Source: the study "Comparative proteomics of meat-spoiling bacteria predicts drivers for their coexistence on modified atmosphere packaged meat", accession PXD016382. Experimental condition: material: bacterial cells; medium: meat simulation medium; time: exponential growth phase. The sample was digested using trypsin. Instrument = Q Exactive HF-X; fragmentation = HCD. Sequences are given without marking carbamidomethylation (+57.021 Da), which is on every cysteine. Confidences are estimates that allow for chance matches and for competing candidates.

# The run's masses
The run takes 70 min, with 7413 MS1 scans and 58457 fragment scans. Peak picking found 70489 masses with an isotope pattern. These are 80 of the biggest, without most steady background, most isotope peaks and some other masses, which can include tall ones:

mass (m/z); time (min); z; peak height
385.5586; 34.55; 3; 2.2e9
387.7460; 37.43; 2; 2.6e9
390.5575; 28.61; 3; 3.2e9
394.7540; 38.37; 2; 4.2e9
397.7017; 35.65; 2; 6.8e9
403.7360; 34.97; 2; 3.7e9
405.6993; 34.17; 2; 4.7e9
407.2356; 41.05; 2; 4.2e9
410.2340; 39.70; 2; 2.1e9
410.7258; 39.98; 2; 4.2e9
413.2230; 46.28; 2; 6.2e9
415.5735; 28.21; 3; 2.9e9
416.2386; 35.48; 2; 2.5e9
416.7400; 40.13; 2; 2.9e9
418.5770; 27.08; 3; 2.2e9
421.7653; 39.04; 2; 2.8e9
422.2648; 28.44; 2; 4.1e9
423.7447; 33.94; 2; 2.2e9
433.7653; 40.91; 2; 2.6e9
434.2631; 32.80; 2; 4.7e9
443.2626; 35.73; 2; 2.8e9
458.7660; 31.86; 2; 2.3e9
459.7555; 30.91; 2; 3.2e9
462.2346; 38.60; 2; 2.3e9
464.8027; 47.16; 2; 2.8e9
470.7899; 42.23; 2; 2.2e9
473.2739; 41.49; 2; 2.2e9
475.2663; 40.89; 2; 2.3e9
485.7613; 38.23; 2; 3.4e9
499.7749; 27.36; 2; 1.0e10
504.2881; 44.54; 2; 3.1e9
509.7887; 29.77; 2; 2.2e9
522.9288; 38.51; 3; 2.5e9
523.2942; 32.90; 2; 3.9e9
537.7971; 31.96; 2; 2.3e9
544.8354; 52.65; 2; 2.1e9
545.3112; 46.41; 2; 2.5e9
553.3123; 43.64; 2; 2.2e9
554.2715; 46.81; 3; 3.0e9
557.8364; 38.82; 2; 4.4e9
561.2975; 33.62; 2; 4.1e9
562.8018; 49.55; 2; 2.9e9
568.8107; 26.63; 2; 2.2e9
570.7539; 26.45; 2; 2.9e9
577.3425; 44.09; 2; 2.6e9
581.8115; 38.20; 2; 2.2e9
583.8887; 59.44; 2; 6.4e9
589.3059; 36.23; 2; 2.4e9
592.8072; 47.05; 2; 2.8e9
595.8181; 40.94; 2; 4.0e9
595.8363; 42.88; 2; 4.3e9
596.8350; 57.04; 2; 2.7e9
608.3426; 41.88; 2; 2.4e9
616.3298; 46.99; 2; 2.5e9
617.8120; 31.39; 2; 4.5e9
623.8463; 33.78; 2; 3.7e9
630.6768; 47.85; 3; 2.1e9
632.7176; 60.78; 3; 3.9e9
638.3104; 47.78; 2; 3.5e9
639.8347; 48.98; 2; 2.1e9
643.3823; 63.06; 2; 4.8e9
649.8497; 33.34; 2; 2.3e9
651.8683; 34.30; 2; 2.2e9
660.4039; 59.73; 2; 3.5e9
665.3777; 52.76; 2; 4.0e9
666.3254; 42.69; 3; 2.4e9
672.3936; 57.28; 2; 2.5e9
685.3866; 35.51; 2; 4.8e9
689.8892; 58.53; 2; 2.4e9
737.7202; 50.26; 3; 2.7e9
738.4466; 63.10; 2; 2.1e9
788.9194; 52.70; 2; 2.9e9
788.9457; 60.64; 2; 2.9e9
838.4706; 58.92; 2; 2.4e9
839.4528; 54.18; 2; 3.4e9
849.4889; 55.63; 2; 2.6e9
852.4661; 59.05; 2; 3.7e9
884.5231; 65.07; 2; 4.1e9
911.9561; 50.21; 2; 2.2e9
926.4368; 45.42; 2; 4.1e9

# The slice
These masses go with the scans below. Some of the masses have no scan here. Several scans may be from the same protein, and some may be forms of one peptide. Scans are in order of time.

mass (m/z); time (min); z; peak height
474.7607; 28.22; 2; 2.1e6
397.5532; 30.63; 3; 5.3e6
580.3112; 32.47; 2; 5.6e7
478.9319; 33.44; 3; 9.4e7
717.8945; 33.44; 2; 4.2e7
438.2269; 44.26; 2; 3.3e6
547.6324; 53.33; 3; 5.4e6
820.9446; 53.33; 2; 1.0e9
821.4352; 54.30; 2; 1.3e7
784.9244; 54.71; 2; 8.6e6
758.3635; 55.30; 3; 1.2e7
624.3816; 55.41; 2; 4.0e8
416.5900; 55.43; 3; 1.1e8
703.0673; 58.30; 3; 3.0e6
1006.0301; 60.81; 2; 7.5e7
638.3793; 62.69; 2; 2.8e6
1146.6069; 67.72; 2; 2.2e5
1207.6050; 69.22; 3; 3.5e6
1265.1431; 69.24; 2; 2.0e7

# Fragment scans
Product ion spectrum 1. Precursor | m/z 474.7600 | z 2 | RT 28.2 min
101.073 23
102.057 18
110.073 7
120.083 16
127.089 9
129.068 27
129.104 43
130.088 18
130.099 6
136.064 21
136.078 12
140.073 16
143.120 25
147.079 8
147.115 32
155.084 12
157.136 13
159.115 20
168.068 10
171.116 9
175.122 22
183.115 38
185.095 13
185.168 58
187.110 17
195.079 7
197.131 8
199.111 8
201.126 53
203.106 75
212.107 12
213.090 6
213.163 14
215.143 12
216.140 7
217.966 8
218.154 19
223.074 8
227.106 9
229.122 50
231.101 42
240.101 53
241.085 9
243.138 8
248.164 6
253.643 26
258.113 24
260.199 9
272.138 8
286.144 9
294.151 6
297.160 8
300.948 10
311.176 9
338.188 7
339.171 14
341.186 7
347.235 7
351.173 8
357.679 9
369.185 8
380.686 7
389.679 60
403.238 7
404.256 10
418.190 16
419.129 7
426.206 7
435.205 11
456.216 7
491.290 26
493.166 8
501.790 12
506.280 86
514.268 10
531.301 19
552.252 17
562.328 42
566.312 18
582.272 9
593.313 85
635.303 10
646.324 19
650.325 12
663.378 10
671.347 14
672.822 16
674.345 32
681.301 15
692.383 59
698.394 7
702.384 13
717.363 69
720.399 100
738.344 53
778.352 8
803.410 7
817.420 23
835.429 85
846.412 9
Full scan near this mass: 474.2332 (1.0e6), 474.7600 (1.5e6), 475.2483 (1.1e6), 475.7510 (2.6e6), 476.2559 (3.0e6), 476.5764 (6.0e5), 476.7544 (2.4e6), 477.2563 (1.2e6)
Assigned peaks: 147.115 (y1), 260.199 (y2), 347.235 (y3), 404.256 (y4), 491.290 (y5), 562.328 (y6), 663.378 (y7), 720.399 (y8), 835.429 (y9), 229.122 (b2), 286.144 (b3), 129.104 (y1-18), 130.088 (y1-17), 702.384 (y8-18), 817.420 (y9-18), 369.185 (b4-18), 201.126 (a2)
Sequence: LDGTASGSLK
P(correct): 99%
Protein: Phage tail protein (CNY62_02420, A0A291BVX9)

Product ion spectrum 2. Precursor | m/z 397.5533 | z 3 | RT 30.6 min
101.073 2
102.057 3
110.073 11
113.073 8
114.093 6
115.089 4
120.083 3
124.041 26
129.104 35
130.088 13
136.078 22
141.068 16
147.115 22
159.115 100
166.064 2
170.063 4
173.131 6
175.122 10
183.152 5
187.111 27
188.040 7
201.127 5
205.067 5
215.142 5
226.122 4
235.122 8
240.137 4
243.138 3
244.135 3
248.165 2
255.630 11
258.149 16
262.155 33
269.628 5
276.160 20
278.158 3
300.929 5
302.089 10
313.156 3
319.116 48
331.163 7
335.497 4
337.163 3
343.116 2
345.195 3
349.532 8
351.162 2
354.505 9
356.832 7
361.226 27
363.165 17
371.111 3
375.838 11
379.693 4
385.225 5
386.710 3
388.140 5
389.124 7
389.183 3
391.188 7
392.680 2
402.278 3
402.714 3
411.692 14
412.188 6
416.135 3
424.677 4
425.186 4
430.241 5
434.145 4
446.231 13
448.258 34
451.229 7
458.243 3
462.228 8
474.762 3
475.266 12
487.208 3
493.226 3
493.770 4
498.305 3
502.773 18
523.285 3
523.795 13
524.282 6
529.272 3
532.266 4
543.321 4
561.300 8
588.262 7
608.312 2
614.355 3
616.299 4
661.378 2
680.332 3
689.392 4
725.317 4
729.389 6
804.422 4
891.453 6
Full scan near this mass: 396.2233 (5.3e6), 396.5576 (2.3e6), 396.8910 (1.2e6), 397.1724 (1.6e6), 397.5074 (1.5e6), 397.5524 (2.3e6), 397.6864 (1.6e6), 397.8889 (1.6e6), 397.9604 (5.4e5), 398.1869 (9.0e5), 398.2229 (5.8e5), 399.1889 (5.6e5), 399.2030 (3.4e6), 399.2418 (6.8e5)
Assigned peaks: 147.115 (y1), 276.160 (y2), 391.188 (y3), 462.228 (y4), 561.300 (y5), 689.392 (y6), 804.422 (y7), 402.714 (y7^2+), 891.453 (y8), 446.231 (y8^2+), 502.773 (y9^2+), 187.111 (b2), 129.104 (y1-18), 130.088 (y1-17), 258.149 (y2-18), 493.770 (y9-18^2+), 159.115 (a2), 313.156 (internal SDK-18), 331.163 (internal SDK), 102.057 (immonium E)
Sequence: SVLSDKVAN[Deamidated]EK
P(correct): 99%
Protein: Large ribosomal subunit protein uL4 (rplD, A0A1D2KCZ3)

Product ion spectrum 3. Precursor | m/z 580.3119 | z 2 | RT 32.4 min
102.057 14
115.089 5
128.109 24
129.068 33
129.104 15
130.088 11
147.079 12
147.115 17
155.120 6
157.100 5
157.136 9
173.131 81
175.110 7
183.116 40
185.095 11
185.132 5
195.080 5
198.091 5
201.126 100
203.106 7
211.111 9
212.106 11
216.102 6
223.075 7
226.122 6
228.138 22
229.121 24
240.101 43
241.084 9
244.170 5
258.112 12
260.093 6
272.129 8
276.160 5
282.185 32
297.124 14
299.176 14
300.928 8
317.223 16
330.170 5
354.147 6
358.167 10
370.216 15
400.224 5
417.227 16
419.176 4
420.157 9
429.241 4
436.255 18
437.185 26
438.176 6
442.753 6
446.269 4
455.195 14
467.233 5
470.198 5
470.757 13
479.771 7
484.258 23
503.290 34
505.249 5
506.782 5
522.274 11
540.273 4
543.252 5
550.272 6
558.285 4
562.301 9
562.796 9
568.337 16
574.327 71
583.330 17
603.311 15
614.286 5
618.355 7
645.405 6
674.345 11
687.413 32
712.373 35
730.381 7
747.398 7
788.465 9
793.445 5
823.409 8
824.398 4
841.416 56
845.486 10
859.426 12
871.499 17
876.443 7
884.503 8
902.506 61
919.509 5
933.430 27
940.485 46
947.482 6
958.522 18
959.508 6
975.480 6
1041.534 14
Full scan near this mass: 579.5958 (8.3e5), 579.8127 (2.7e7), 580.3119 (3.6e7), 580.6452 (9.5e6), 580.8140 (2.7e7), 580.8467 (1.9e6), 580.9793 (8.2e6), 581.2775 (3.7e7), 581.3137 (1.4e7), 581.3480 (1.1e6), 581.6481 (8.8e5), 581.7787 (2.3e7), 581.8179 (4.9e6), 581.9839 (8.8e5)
Assigned peaks: 147.115 (y1), 317.223 (y3), 446.269 (y4), 503.290 (y5), 574.327 (y6), 687.413 (y7), 788.465 (y8), 845.486 (y9), 902.506 (y10), 258.112 (b2), 129.104 (y1-18), 130.088 (y1-17), 429.241 (y4-17), 884.503 (y10-18), 442.753 (y10-18^2+), 506.782 (y11-18^2+), 240.101 (b2-18), 241.084 (b2-17), 297.124 (b3-18), 354.147 (b4-18), 455.195 (b5-18), 102.057 (a1), 198.091 (internal GGT-18), 216.102 (internal GGT)
Sequence: EQGGTIAGEGIK
P(correct): 99%
Protein: Flavodoxin (ykuP, A0A1D2K8N1)
Further peaks fit a co-eluting peptide: EVSGDAWGQGR [z=2] - 229.121 (b2), 417.227 (y4), 603.311 (y5), 674.345 (y6), 933.430 (y9)

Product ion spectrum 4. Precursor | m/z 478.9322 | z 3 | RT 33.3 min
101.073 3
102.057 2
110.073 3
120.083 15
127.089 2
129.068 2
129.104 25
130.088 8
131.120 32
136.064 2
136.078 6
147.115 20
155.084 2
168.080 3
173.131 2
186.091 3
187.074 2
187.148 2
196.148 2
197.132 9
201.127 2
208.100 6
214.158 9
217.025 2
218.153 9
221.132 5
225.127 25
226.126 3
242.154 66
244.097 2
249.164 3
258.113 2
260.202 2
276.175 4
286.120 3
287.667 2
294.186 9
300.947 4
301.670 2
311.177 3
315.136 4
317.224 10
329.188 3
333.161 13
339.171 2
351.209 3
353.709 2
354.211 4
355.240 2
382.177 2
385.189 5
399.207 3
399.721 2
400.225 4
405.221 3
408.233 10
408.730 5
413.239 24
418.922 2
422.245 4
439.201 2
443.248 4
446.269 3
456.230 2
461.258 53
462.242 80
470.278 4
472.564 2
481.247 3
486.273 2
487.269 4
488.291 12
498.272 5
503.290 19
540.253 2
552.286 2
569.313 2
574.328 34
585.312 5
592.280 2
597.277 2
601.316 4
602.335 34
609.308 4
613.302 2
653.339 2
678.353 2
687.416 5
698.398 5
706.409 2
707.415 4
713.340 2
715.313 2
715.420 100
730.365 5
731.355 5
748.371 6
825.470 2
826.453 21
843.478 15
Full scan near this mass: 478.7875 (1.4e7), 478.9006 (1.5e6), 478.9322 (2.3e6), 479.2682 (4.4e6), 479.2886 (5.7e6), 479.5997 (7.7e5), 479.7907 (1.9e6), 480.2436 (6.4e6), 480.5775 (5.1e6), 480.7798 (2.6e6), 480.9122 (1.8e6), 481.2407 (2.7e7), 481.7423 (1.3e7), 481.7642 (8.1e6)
Compared with scan 3, this peptide measures about 275.17 Da heavier. Recurring here: that scan's y1, y3, y4, y5, y6 and y7.
Assigned peaks: 147.115 (y1), 260.202 (y2), 317.224 (y3), 446.269 (y4), 503.290 (y5), 574.328 (y6), 287.667 (y6^2+), 687.416 (y7), 276.175 (b2), 405.221 (b3), 748.371 (b7), 129.104 (y1-18), 130.088 (y1-17), 443.248 (y10-17^2+), 730.365 (b7-18), 731.355 (b7-17), 101.073 (immonium Q), 102.057 (immonium E), 120.083 (immonium F)
Sequence: FKEQGGTIAGEGIK
P(correct): 99%
Protein: Flavodoxin (ykuP, A0A1D2K8N1)

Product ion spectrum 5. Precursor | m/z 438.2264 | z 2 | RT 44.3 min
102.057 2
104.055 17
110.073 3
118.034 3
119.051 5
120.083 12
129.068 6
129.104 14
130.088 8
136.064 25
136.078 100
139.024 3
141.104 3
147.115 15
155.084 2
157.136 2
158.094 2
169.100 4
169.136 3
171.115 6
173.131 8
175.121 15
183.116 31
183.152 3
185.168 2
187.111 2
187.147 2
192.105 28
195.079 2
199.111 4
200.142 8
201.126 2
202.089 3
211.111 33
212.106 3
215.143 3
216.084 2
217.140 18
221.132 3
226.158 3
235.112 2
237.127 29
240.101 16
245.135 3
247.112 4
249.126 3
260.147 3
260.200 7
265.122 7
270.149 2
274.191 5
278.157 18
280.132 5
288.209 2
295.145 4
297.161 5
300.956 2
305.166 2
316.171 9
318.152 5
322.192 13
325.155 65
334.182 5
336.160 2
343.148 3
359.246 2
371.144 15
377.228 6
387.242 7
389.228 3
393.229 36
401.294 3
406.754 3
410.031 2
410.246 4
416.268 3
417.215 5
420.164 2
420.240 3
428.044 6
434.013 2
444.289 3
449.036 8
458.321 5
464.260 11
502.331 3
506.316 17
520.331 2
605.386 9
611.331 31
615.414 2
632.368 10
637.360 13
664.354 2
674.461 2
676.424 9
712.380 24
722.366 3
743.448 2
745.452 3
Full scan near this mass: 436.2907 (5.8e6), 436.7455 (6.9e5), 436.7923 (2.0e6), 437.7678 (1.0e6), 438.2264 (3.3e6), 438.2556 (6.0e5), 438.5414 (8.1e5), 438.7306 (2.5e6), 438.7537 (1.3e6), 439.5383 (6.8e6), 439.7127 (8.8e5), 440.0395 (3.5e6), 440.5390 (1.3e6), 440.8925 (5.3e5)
Assigned peaks: 147.115 (y1), 278.157 (y2), 377.228 (y3), 464.260 (y4), 611.331 (y5), 712.380 (y6), 265.122 (b2), 129.104 (y1-18), 130.088 (y1-17), 260.147 (y2-18), 297.161 (y5-18^2+), 247.112 (b2-18), 237.127 (a2), 316.171 (internal FSV-18), 318.152 (internal SVM), 334.182 (internal FSV), 336.160 (internal TFS), 104.055 (immonium M), 120.083 (immonium F), 136.078 (immonium Y)
Sequence: YTFSVMK
P(correct): 99%
Protein: a variant or close relative of Phage tail protein (CNY62_02420, A0A291BVX9)

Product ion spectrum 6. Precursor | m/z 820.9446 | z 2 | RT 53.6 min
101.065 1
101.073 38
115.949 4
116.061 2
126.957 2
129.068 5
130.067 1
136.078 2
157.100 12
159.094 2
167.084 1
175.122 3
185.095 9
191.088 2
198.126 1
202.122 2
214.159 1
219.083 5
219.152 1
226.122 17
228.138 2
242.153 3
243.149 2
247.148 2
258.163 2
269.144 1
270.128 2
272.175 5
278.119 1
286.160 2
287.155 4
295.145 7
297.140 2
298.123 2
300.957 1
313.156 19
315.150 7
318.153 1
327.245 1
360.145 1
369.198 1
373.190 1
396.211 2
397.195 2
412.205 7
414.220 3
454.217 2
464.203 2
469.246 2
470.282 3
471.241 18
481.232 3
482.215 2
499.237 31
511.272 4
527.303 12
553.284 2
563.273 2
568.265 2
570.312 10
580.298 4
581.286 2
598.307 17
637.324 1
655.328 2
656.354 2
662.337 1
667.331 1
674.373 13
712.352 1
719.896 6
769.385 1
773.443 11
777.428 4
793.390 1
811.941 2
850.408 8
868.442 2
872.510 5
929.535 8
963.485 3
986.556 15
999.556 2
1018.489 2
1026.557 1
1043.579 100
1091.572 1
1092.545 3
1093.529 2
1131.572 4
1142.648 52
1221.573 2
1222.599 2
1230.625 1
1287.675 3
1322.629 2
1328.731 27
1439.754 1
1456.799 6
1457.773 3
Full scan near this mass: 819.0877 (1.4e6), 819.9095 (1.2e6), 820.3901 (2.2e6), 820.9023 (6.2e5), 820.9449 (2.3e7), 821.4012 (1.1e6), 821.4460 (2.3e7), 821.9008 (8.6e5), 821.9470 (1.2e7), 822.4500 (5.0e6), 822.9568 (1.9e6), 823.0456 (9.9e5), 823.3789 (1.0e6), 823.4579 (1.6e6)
Assigned peaks: 175.122 (y1), 272.175 (y2), 470.282 (y4), 527.303 (y5), 674.373 (y6), 773.443 (y7), 872.510 (y8), 929.535 (y9), 986.556 (y10), 1043.579 (y11), 1142.648 (y12), 1328.731 (y13), 1456.799 (y14), 777.428 (y15^2+), 185.095 (b2), 313.156 (b3), 499.237 (b4), 598.307 (b5), 655.328 (b6), 712.352 (b7), 868.442 (b9), 656.354 (y6-18), 1026.557 (y11-17), 1439.754 (y14-17), 719.896 (y14-18^2+), 167.084 (b2-18), 295.145 (b3-18), 482.215 (b4-17), 580.298 (b5-18), 581.286 (b5-17), 637.324 (b6-18), 157.100 (a2), 471.241 (a4), 570.312 (a5), 811.941 (p-18^2+), 198.126 (internal PQ-28), 219.152 (internal VF-28), 226.122 (internal PQ), 247.148 (internal VF), 258.163 (internal WV-28), 286.160 (internal WV), 287.155 (internal QW-28), 315.150 (internal QW), 412.205 (internal PQW), 414.220 (internal QWV), 511.272 (internal PQWV), 101.073 (immonium Q), 159.094 (immonium W)
Sequence: SPQWVGGGVVFGPTPR
P(correct): 99%
Protein: Large ribosomal subunit protein uL4 (rplD, A0A1D2KCZ3)
Further peaks fit a co-eluting peptide: SMVTEEIGMNEMIR [z=2] - 219.083 (b2), 318.153 (b3), 662.337 (y5), 850.408 (y7), 963.485 (y8), 1221.573 (y10), 1322.629 (y11)

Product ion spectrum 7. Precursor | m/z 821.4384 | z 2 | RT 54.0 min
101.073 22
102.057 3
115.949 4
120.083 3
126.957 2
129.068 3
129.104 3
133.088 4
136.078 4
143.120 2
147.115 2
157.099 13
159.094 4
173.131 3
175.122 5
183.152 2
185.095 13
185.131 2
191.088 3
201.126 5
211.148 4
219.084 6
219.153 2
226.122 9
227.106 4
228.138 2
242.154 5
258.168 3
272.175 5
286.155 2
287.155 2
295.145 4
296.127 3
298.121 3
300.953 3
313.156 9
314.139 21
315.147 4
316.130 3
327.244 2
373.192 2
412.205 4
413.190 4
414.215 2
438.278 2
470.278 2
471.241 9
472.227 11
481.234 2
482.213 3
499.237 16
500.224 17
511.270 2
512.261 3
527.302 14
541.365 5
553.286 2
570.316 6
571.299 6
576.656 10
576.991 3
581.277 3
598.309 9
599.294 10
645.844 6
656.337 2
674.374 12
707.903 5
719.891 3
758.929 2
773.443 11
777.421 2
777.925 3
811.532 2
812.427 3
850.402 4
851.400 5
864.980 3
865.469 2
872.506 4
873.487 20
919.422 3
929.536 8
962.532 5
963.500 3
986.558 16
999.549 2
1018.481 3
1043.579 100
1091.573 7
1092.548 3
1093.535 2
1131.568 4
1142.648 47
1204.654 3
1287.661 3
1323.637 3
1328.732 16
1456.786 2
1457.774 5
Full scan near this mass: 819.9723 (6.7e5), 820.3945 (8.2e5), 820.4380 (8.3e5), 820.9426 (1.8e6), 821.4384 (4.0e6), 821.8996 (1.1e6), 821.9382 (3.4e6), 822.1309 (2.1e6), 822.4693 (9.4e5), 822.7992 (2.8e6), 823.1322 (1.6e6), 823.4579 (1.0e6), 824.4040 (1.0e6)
Assigned peaks: 175.122 (y1), 272.175 (y2), 470.278 (y4), 527.302 (y5), 674.374 (y6), 773.443 (y7), 872.506 (y8), 929.536 (y9), 986.558 (y10), 1043.579 (y11), 1142.648 (y12), 1328.732 (y13), 1456.786 (y14), 777.421 (y15^2+), 185.095 (b2), 313.156 (b3), 499.237 (b4), 598.309 (b5), 719.891 (y14-18^2+), 295.145 (b3-18), 296.127 (b3-17), 482.213 (b4-17), 581.277 (b5-17), 157.099 (a2), 471.241 (a4), 570.316 (a5), 812.427 (p-17^2+), 226.122 (internal PQ), 412.205 (internal PQW), 101.073 (immonium Q), 120.083 (immonium F), 159.094 (immonium W), 777.925 (y15^2+ M+1)
Sequence: SPQWVGGGVVFGPTPR as its M+1 isotope
P(correct): 60%
Other contenders: SPQ[Deamidated]WVGGGVVFGPTPR (prob. 30%)
Protein: Large ribosomal subunit protein uL4 (rplD, A0A1D2KCZ3)

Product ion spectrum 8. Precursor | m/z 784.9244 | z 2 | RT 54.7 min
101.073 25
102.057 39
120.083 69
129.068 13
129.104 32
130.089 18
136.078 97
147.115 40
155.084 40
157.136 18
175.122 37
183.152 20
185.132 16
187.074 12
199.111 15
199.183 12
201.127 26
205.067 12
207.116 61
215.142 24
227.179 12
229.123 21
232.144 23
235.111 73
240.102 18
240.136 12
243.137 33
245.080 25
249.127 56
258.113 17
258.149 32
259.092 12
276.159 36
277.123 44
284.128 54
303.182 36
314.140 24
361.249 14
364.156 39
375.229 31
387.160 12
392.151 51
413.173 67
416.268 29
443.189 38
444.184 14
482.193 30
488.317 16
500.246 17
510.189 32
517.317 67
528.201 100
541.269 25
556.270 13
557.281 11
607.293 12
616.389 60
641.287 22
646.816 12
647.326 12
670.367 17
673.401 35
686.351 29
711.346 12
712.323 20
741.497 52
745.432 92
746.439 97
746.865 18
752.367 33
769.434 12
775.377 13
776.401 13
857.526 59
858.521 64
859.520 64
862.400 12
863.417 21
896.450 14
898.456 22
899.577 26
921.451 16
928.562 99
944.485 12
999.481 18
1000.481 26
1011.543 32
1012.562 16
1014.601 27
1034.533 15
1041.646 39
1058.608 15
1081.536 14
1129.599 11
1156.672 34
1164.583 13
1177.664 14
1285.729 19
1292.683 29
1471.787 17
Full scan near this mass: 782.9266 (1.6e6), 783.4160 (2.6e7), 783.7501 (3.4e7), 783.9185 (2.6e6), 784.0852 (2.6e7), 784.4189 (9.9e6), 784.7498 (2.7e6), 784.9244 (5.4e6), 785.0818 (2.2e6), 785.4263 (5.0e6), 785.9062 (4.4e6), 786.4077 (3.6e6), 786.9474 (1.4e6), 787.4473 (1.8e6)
Assigned peaks: 147.115 (y1), 276.159 (y2), 375.229 (y3), 488.317 (y4), 673.401 (y6), 857.526 (y8), 928.562 (y9), 1041.646 (y10), 1156.672 (y11), 1285.729 (y12), 1471.787 (y14), 155.084 (b2), 284.128 (b3), 413.173 (b4), 528.201 (b5), 641.287 (b6), 712.323 (b7), 896.450 (b9), 1081.536 (b11), 129.104 (y1-18), 130.089 (y1-17), 258.149 (y2-18), 510.189 (b5-18), 102.057 (immonium E)
Sequence: PGEEDIAAINALVEK
P(correct): 99%
Protein: Flavodoxin (ykuP, A0A1D2K8N1)

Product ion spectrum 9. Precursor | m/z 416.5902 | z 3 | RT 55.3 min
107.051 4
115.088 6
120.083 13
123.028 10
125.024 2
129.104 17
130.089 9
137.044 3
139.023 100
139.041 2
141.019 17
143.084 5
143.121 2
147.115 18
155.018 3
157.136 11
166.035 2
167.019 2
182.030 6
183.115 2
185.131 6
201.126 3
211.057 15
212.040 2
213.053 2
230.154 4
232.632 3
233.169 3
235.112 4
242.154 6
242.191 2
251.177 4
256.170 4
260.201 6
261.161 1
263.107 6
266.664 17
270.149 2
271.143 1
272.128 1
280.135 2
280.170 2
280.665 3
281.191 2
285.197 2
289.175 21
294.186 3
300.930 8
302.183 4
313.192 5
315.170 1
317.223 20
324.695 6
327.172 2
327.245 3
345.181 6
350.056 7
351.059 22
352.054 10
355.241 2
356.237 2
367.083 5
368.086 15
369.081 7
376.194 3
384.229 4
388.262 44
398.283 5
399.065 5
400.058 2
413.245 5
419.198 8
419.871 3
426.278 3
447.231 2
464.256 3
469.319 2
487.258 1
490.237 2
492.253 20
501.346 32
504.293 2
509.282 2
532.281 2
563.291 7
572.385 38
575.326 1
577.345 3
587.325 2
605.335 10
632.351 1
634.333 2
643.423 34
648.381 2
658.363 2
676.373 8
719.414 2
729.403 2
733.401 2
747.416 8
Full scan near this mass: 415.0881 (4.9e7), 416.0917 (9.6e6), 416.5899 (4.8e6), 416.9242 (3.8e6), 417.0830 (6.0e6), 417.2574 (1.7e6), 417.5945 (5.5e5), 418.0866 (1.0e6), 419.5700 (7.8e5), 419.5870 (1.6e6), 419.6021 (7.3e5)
Assigned peaks: 147.115 (y1), 260.201 (y2), 317.223 (y3), 388.262 (y4), 501.346 (y5), 251.177 (y5^2+), 572.385 (y6), 643.423 (y7), 230.154 (b2), 345.181 (b3), 492.253 (b4), 605.335 (b5), 676.373 (b6), 747.416 (b7), 129.104 (y1-18), 130.089 (y1-17), 242.191 (y2-18), 327.172 (b3-18), 587.325 (b5-18), 658.363 (b6-18), 729.403 (b7-18), 464.256 (a4), 577.345 (a5), 648.381 (a6), 242.154 (internal LAG), 256.170 (internal IAA), 313.192 (internal ALAG), 355.241 (internal LAGL), 376.194 (internal DFI), 447.231 (internal DFIA), 504.293 (internal KDFI), 120.083 (immonium F)
Sequence: TKDFIAALAGLK
P(correct): 99%
Protein: Large ribosomal subunit protein uL4 (rplD, A0A1D2KCZ3)

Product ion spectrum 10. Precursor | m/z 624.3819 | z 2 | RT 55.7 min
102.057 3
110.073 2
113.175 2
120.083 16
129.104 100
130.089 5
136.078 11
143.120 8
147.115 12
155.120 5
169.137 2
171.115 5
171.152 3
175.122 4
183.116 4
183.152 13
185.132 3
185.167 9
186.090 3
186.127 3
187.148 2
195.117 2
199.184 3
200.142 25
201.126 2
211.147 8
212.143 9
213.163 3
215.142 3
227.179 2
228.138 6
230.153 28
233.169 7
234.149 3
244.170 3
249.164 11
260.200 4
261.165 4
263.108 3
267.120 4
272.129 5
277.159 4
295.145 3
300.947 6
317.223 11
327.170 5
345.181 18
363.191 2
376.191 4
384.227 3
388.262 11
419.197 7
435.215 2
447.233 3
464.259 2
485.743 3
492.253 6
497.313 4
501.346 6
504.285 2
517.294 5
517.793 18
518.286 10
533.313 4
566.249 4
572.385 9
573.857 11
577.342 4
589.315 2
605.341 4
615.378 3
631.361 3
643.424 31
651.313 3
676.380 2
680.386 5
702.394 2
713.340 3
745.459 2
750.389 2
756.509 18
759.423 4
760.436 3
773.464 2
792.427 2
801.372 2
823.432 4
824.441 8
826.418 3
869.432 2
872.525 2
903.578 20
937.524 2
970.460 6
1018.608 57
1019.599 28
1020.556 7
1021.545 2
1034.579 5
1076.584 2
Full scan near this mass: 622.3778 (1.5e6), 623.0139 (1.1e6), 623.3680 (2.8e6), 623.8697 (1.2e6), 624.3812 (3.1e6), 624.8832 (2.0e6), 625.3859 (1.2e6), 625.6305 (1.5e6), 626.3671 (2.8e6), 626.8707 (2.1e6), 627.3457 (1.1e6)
Same neutral mass as scan 9, at another charge and at about the same time. Recurring here: scan 9's b6, y1, y2, y3, y4, y5, y6 and y7.
Assigned peaks: 147.115 (y1), 260.200 (y2), 317.223 (y3), 388.262 (y4), 501.346 (y5), 572.385 (y6), 643.424 (y7), 756.509 (y8), 903.578 (y9), 1018.608 (y10), 573.857 (y11^2+), 230.153 (b2), 345.181 (b3), 492.253 (b4), 605.341 (b5), 676.380 (b6), 129.104 (y1-18), 130.089 (y1-17), 212.143 (b2-18), 327.170 (b3-18), 464.259 (a4), 577.342 (a5), 615.378 (p-18^2+), 376.191 (internal DFI), 447.233 (internal DFIA), 504.285 (internal KDFI), 120.083 (immonium F)
Sequence: TKDFIAALAGLK
P(correct): 99%
Protein: Large ribosomal subunit protein uL4 (rplD, A0A1D2KCZ3)

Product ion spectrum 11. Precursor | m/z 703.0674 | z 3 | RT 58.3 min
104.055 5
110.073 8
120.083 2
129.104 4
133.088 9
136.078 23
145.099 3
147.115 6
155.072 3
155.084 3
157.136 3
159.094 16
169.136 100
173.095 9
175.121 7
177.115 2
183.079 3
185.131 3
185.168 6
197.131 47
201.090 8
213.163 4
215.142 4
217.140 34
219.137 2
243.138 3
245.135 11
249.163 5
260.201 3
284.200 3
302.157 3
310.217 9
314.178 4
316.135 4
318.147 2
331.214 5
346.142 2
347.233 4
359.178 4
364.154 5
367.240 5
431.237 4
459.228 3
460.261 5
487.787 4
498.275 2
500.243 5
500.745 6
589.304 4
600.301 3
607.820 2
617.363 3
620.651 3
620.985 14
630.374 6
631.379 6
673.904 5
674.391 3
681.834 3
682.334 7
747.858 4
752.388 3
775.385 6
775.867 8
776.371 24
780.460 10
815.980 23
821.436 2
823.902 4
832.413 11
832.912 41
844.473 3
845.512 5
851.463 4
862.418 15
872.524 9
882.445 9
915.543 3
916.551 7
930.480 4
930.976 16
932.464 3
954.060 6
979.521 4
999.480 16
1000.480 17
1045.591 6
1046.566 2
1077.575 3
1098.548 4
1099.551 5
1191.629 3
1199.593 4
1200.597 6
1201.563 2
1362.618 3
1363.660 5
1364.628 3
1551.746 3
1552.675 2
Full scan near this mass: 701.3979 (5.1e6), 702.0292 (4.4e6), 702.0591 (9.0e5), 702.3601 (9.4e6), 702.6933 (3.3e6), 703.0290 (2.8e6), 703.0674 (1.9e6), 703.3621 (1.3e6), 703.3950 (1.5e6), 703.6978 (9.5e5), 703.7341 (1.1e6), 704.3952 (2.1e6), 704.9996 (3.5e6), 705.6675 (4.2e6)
Assigned peaks: 147.115 (y1), 260.201 (y2), 347.233 (y3), 631.379 (y6), 617.363 (y11^2+), 673.904 (y12^2+), 780.460 (y14^2+), 815.980 (y15^2+), 872.524 (y16^2+), 954.060 (y17^2+), 201.090 (b2), 364.154 (b3), 129.104 (y1-18), 215.142 (y4-17^2+), 183.079 (b2-18), 346.142 (b3-18), 459.228 (b4-18), 173.095 (a2), 120.083 (immonium F), 136.078 (immonium Y)
Sequence: EAYIANVLRPFTTNAVSLK
P(correct): 99%
Protein: Phage tail protein (CNY62_02420, A0A291BVX9)
Further peaks fit a co-eluting peptide: LMPVLGMYTVHSWEEGVR [z=3] - 175.121 (y1), 245.135 (b2), 331.214 (y3), 460.261 (y4), 589.304 (y5), 775.385 (y6), 862.418 (y7), 999.480 (y8), 1098.548 (y9), 1199.593 (y10)

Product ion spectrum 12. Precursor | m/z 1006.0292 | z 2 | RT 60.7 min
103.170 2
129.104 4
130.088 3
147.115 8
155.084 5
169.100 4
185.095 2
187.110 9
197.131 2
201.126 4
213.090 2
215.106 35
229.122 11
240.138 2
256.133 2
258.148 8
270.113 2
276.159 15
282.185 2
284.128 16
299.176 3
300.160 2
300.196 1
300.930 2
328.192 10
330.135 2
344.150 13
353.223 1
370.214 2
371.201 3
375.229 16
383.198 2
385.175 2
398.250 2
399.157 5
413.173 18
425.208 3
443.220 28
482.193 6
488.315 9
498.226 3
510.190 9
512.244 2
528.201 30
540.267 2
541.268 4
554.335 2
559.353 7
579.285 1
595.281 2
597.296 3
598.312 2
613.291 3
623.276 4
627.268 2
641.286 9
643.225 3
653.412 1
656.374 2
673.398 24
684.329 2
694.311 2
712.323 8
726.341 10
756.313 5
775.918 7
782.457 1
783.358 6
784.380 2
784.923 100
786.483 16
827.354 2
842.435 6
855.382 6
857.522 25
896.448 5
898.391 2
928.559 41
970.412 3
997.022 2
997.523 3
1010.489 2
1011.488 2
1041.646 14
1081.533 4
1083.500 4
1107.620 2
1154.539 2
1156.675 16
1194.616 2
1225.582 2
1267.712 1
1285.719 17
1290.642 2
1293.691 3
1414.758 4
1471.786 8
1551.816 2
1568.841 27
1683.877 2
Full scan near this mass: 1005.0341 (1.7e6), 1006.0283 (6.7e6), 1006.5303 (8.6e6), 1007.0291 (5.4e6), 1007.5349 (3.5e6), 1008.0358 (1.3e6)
Against scan 8, the neutral mass is about 442.21 Da heavier. Recurring here: that scan's y4, y6, y8, y9, y10, y11, y12 and y14. Shifted by that mass: that scan's b2 to 597.296 (b6 here), b3 to 726.341 (b7 here), b4 to 855.382 (b8 here), b5 to 970.412 (b9 here), b6 to 1083.500 (b10 here).
Assigned peaks: 147.115 (y1), 276.159 (y2), 375.229 (y3), 488.315 (y4), 559.353 (y5), 673.398 (y6), 786.483 (y7), 857.522 (y8), 928.559 (y9), 1041.646 (y10), 1156.675 (y11), 1285.719 (y12), 1414.758 (y13), 1471.786 (y14), 1568.841 (y15), 784.923 (y15^2+), 1683.877 (y16), 842.435 (y16^2+), 215.106 (b2), 328.192 (b3), 443.220 (b4), 597.296 (b6), 726.341 (b7), 855.382 (b8), 970.412 (b9), 1083.500 (b10), 1154.539 (b11), 1225.582 (b12), 129.104 (y1-18), 130.088 (y1-17), 258.148 (y2-18), 656.374 (y6-17), 1267.712 (y12-18), 1551.816 (y15-17), 775.918 (y15-18^2+), 425.208 (b4-18), 579.285 (b6-18), 187.110 (a2), 300.196 (a3), 997.022 (p-18^2+), 997.523 (p-17^2+), 155.084 (internal PG), 185.095 (internal DP-28), 201.126 (internal DL-28), 213.090 (internal DP), 229.122 (internal DL), 270.113 (internal DPG), 284.128 (internal PGE), 299.176 (internal AIN), 300.160 (internal DIA), 344.150 (internal DLD), 370.214 (internal AAIN), 383.198 (internal LDPG), 399.157 (internal DPGE), 413.173 (internal PGEE), 528.201 (internal PGEED), 641.286 (internal PGEEDI)
Sequence: VDLDPGEEDIAAINALVEK
P(correct): 99%
Protein: Flavodoxin (ykuP, A0A1D2K8N1)

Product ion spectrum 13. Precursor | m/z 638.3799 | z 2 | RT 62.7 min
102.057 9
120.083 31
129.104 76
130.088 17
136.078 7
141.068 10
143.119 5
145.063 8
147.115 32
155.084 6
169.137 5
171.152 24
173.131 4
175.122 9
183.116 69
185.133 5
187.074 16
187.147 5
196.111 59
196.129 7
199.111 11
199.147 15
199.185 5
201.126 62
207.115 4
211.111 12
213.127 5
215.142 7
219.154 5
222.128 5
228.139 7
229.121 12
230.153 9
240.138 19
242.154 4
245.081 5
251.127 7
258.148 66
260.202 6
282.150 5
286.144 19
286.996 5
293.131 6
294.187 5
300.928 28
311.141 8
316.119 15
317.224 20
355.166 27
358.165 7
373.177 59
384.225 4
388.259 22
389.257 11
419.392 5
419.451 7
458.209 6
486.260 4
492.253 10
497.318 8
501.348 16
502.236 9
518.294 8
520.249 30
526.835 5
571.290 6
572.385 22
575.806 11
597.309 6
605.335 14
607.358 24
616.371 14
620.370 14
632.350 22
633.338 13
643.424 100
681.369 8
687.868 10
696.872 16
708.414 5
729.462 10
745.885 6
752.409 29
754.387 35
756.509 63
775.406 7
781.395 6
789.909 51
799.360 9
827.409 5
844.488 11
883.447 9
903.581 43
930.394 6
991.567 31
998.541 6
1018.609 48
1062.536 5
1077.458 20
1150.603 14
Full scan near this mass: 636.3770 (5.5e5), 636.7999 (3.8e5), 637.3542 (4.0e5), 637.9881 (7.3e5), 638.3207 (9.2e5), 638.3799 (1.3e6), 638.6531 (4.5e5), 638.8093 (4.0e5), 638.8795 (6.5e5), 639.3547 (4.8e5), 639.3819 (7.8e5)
Compared with scan 10, this peptide measures about 28.00 Da heavier. Shared peaks include that scan's y3, y4, y5, y6, y7, y8, y9 and y10. Shifted by that mass: that scan's b2 to 258.148, b3 to 373.177, b4 to 520.249, b5 to 633.338.
Assigned peaks: 147.115 (y1), 260.202 (y2), 317.224 (y3), 388.259 (y4), 501.348 (y5), 572.385 (y6), 643.424 (y7), 756.509 (y8), 903.581 (y9), 1018.609 (y10), 258.148 (b2), 373.177 (b3), 520.249 (b4), 633.338 (b5), 775.406 (b7), 129.104 (y1-18), 130.088 (y1-17), 240.138 (b2-18), 355.166 (b3-18), 502.236 (b4-18), 998.541 (b10-18), 102.057 (a1), 230.153 (a2), 492.253 (a4), 605.335 (a5), 242.154 (internal LAG), 120.083 (immonium F)
Sequence: [Formyl]-TKDFIAALAGLK
P(correct): 60%
Other contenders: TK[Formyl]DFIAALAGLK (prob. 25%); T[Formyl]KDFIAALAGLK (prob. 5%)
Protein: Large ribosomal subunit protein uL4 (rplD, A0A1D2KCZ3)

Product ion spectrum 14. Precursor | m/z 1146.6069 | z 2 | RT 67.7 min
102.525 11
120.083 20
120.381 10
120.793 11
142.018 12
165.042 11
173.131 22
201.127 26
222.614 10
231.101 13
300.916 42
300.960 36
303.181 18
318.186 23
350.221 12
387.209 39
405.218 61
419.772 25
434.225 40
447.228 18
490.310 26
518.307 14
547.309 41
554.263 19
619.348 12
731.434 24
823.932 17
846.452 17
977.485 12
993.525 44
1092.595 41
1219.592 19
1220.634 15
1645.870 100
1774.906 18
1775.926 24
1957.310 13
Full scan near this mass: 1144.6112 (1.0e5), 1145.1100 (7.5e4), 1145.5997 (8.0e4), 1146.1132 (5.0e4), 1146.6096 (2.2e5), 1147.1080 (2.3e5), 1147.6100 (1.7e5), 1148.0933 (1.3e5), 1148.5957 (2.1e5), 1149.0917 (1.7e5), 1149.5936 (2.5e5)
Assigned peaks: 303.181 (y2), 434.225 (y3), 547.309 (y4), 731.434 (y6), 846.452 (y7), 993.525 (y8), 1092.595 (y9), 1645.870 (y14), 1774.906 (y15), 201.127 (b2), 405.218 (b4), 518.307 (b5), 387.209 (b4-18), 173.131 (a2), 490.310 (a5), 318.186 (internal IFG), 447.228 (internal FGIE), 554.263 (internal PNENV), 120.083 (immonium F)
Sequence: SIFGIEPNENVVFDAIIMQR
P(correct): 99%
Protein: Large ribosomal subunit protein uL4 (rplD, A0A1D2KCZ3)

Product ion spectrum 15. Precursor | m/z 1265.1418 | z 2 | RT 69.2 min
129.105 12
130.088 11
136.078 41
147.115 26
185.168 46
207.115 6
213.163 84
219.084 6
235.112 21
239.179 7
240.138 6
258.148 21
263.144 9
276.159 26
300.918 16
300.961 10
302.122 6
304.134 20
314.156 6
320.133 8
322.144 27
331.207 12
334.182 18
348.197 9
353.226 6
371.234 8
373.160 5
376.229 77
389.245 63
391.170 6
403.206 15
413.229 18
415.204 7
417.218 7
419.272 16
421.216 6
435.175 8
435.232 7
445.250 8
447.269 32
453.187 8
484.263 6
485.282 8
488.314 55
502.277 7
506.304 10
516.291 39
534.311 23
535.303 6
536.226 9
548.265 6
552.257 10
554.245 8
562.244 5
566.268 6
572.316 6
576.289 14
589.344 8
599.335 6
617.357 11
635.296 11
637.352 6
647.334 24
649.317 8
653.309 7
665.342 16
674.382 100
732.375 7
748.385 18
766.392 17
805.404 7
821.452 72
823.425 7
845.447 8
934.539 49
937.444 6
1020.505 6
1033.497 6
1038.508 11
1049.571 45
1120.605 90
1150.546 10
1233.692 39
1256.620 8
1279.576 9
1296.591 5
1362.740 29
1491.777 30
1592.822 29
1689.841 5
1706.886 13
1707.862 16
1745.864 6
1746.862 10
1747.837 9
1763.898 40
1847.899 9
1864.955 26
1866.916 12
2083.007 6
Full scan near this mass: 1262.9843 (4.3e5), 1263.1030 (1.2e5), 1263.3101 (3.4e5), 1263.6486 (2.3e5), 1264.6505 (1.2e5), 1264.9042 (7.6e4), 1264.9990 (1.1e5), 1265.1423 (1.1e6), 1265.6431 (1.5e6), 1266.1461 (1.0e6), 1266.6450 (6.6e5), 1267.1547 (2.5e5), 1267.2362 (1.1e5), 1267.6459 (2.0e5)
Assigned peaks: 147.115 (y1), 276.159 (y2), 389.245 (y3), 488.314 (y4), 617.357 (y5), 674.382 (y6), 821.452 (y7), 934.539 (y8), 1049.571 (y9), 1120.605 (y10), 1233.692 (y11), 1362.740 (y12), 1491.777 (y13), 1592.822 (y14), 1706.886 (y15), 1763.898 (y16), 1864.955 (y17), 2083.007 (y19), 213.163 (b2), 376.229 (b3), 447.269 (b4), 665.342 (b6), 766.392 (b7), 1038.508 (b10), 1296.591 (b12), 129.105 (y1-18), 130.088 (y1-17), 258.148 (y2-18), 371.234 (y3-18), 1689.841 (y15-17), 1746.862 (y16-17), 1033.497 (y19-17^2+), 1150.546 (y21-17^2+), 516.291 (b5-18), 647.334 (b6-18), 748.385 (b7-18), 805.404 (b8-18), 1020.505 (b10-18), 1279.576 (b12-17), 185.168 (a2), 419.272 (a4), 1256.620 (p-17^2+), 207.115 (internal YA-28), 219.084 (internal SM), 235.112 (internal YA), 263.144 (internal VY), 302.122 (internal SMT-18), 304.134 (internal YAS-18), 320.133 (internal SMT), 322.144 (internal YAS), 334.182 (internal VYA), 391.170 (internal ASMT), 421.216 (internal VYAS), 453.187 (internal YASM), 136.078 (immonium Y)
Sequence: IVYASMTGNTEEIADLFGEVLEK
P(correct): 99%
Protein: Flavodoxin (ykuP, A0A1D2K8N1)

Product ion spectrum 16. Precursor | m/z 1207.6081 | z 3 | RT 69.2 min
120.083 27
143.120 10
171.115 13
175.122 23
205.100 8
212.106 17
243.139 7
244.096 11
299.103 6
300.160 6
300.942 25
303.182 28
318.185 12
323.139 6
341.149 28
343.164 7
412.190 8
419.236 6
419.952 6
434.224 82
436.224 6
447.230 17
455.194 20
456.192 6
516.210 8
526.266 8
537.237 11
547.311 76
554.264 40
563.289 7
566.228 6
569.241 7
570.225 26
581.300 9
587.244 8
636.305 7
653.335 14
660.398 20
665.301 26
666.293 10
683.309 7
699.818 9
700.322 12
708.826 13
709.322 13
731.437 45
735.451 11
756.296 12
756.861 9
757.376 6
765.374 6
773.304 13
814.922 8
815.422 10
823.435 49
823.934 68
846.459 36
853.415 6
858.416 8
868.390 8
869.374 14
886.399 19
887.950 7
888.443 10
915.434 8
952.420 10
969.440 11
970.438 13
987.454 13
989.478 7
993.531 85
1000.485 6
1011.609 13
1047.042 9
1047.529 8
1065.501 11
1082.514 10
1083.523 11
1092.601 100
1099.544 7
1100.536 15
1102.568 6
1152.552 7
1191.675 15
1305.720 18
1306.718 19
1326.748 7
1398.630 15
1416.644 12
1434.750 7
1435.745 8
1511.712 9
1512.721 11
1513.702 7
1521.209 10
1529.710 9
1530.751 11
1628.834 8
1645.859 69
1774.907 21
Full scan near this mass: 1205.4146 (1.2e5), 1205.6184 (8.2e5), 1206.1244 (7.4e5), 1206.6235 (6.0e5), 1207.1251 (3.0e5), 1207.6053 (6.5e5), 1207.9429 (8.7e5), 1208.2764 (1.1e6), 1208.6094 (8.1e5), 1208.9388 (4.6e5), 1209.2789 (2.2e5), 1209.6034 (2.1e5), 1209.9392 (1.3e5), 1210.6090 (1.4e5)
Relative to scan 14, this peptide measures about 1328.60 Da heavier. The peaks in common include scan 14's y3, y4, y6, y7, y8, y9, y14 and y15.
Assigned peaks: 175.122 (y1), 303.182 (y2), 434.224 (y3), 547.311 (y4), 660.398 (y5), 731.437 (y6), 846.459 (y7), 993.531 (y8), 1092.601 (y9), 1191.675 (y10), 1305.720 (y11), 1434.750 (y12), 1645.859 (y14), 823.435 (y14^2+), 1774.907 (y15), 887.950 (y15^2+), 244.096 (b2), 516.210 (b5), 587.244 (b6), 886.399 (b9), 987.454 (b10), 1100.536 (b11), 1416.644 (b14), 1628.834 (y14-17), 814.922 (y14-17^2+), 569.241 (b6-18), 570.225 (b6-17), 756.296 (b8-17), 868.390 (b9-18), 869.374 (b9-17), 969.440 (b10-18), 1082.514 (b11-18), 1083.523 (b11-17), 1398.630 (b14-18), 1511.712 (b15-18), 1512.721 (b15-17), 143.120 (internal GI-28), 171.115 (internal GI), 205.100 (internal FG), 212.106 (internal PN), 243.139 (internal EL), 300.160 (internal GEL), 318.185 (internal IFG), 323.139 (internal EPN-18), 341.149 (internal EPN), 343.164 (internal LND), 447.230 (internal FGIE), 455.194 (internal PNEN), 554.264 (internal PNENV), 653.335 (internal PNENVV), 120.083 (immonium F), 815.422 (y14-17^2+ M+1), 823.934 (y14^2+ M+1), 970.438 (b10-18 M+1), 1306.718 (y11 M+1), 1435.745 (y12 M+1)
Sequence: QDGTNAGELTLNDSIFGIEPNENVVFDAIIMQR
P(correct): 99%
Protein: Large ribosomal subunit protein uL4 (rplD, A0A1D2KCZ3)

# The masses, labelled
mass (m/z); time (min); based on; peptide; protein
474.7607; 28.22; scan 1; LDGTASGSLK; Phage tail protein (A0A291BVX9)
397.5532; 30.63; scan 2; SVLSDKVAN[Deamidated]EK; rplD
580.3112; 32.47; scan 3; EQGGTIAGEGIK; ykuP
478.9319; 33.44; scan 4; FKEQGGTIAGEGIK; ykuP
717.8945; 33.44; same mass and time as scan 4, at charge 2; FKEQGGTIAGEGIK; ykuP
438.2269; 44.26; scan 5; YTFSVMK; a variant or close relative of Phage tail protein (A0A291BVX9)
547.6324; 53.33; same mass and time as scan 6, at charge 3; SPQWVGGGVVFGPTPR; rplD
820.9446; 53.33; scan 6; SPQWVGGGVVFGPTPR; rplD
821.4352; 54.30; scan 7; SPQWVGGGVVFGPTPR as its M+1 isotope (uncertain); rplD
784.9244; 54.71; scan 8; PGEEDIAAINALVEK; ykuP
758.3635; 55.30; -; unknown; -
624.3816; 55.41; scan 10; TKDFIAALAGLK; rplD
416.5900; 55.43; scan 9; TKDFIAALAGLK; rplD
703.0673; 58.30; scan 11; EAYIANVLRPFTTNAVSLK; Phage tail protein (A0A291BVX9)
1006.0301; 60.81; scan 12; VDLDPGEEDIAAINALVEK; ykuP
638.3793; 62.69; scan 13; [Formyl]-TKDFIAALAGLK (site uncertain); rplD
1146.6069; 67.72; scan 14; SIFGIEPNENVVFDAIIMQR; rplD
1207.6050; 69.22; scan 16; QDGTNAGELTLNDSIFGIEPNENVVFDAIIMQR; rplD
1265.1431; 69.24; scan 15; IVYASMTGNTEEIADLFGEVLEK; ykuP

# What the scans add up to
- Scans 1, 5 and 11: 3 peptides of Phage tail protein (CNY62_02420, A0A291BVX9) or of its close relatives.
- Scans 2, 6, 7, 9, 10, 13, 14 and 16: 5 peptides of Large ribosomal subunit protein uL4 (rplD, A0A1D2KCZ3). These scans cover residues 9-41, 80-95, 112-122 and 136-147 of its 207 residues.
- Scans 3, 4, 8, 12 and 15: 5 peptides of Flavodoxin (ykuP, A0A1D2K8N1). These scans cover residues 6-28 and 109-141 of its 148 residues.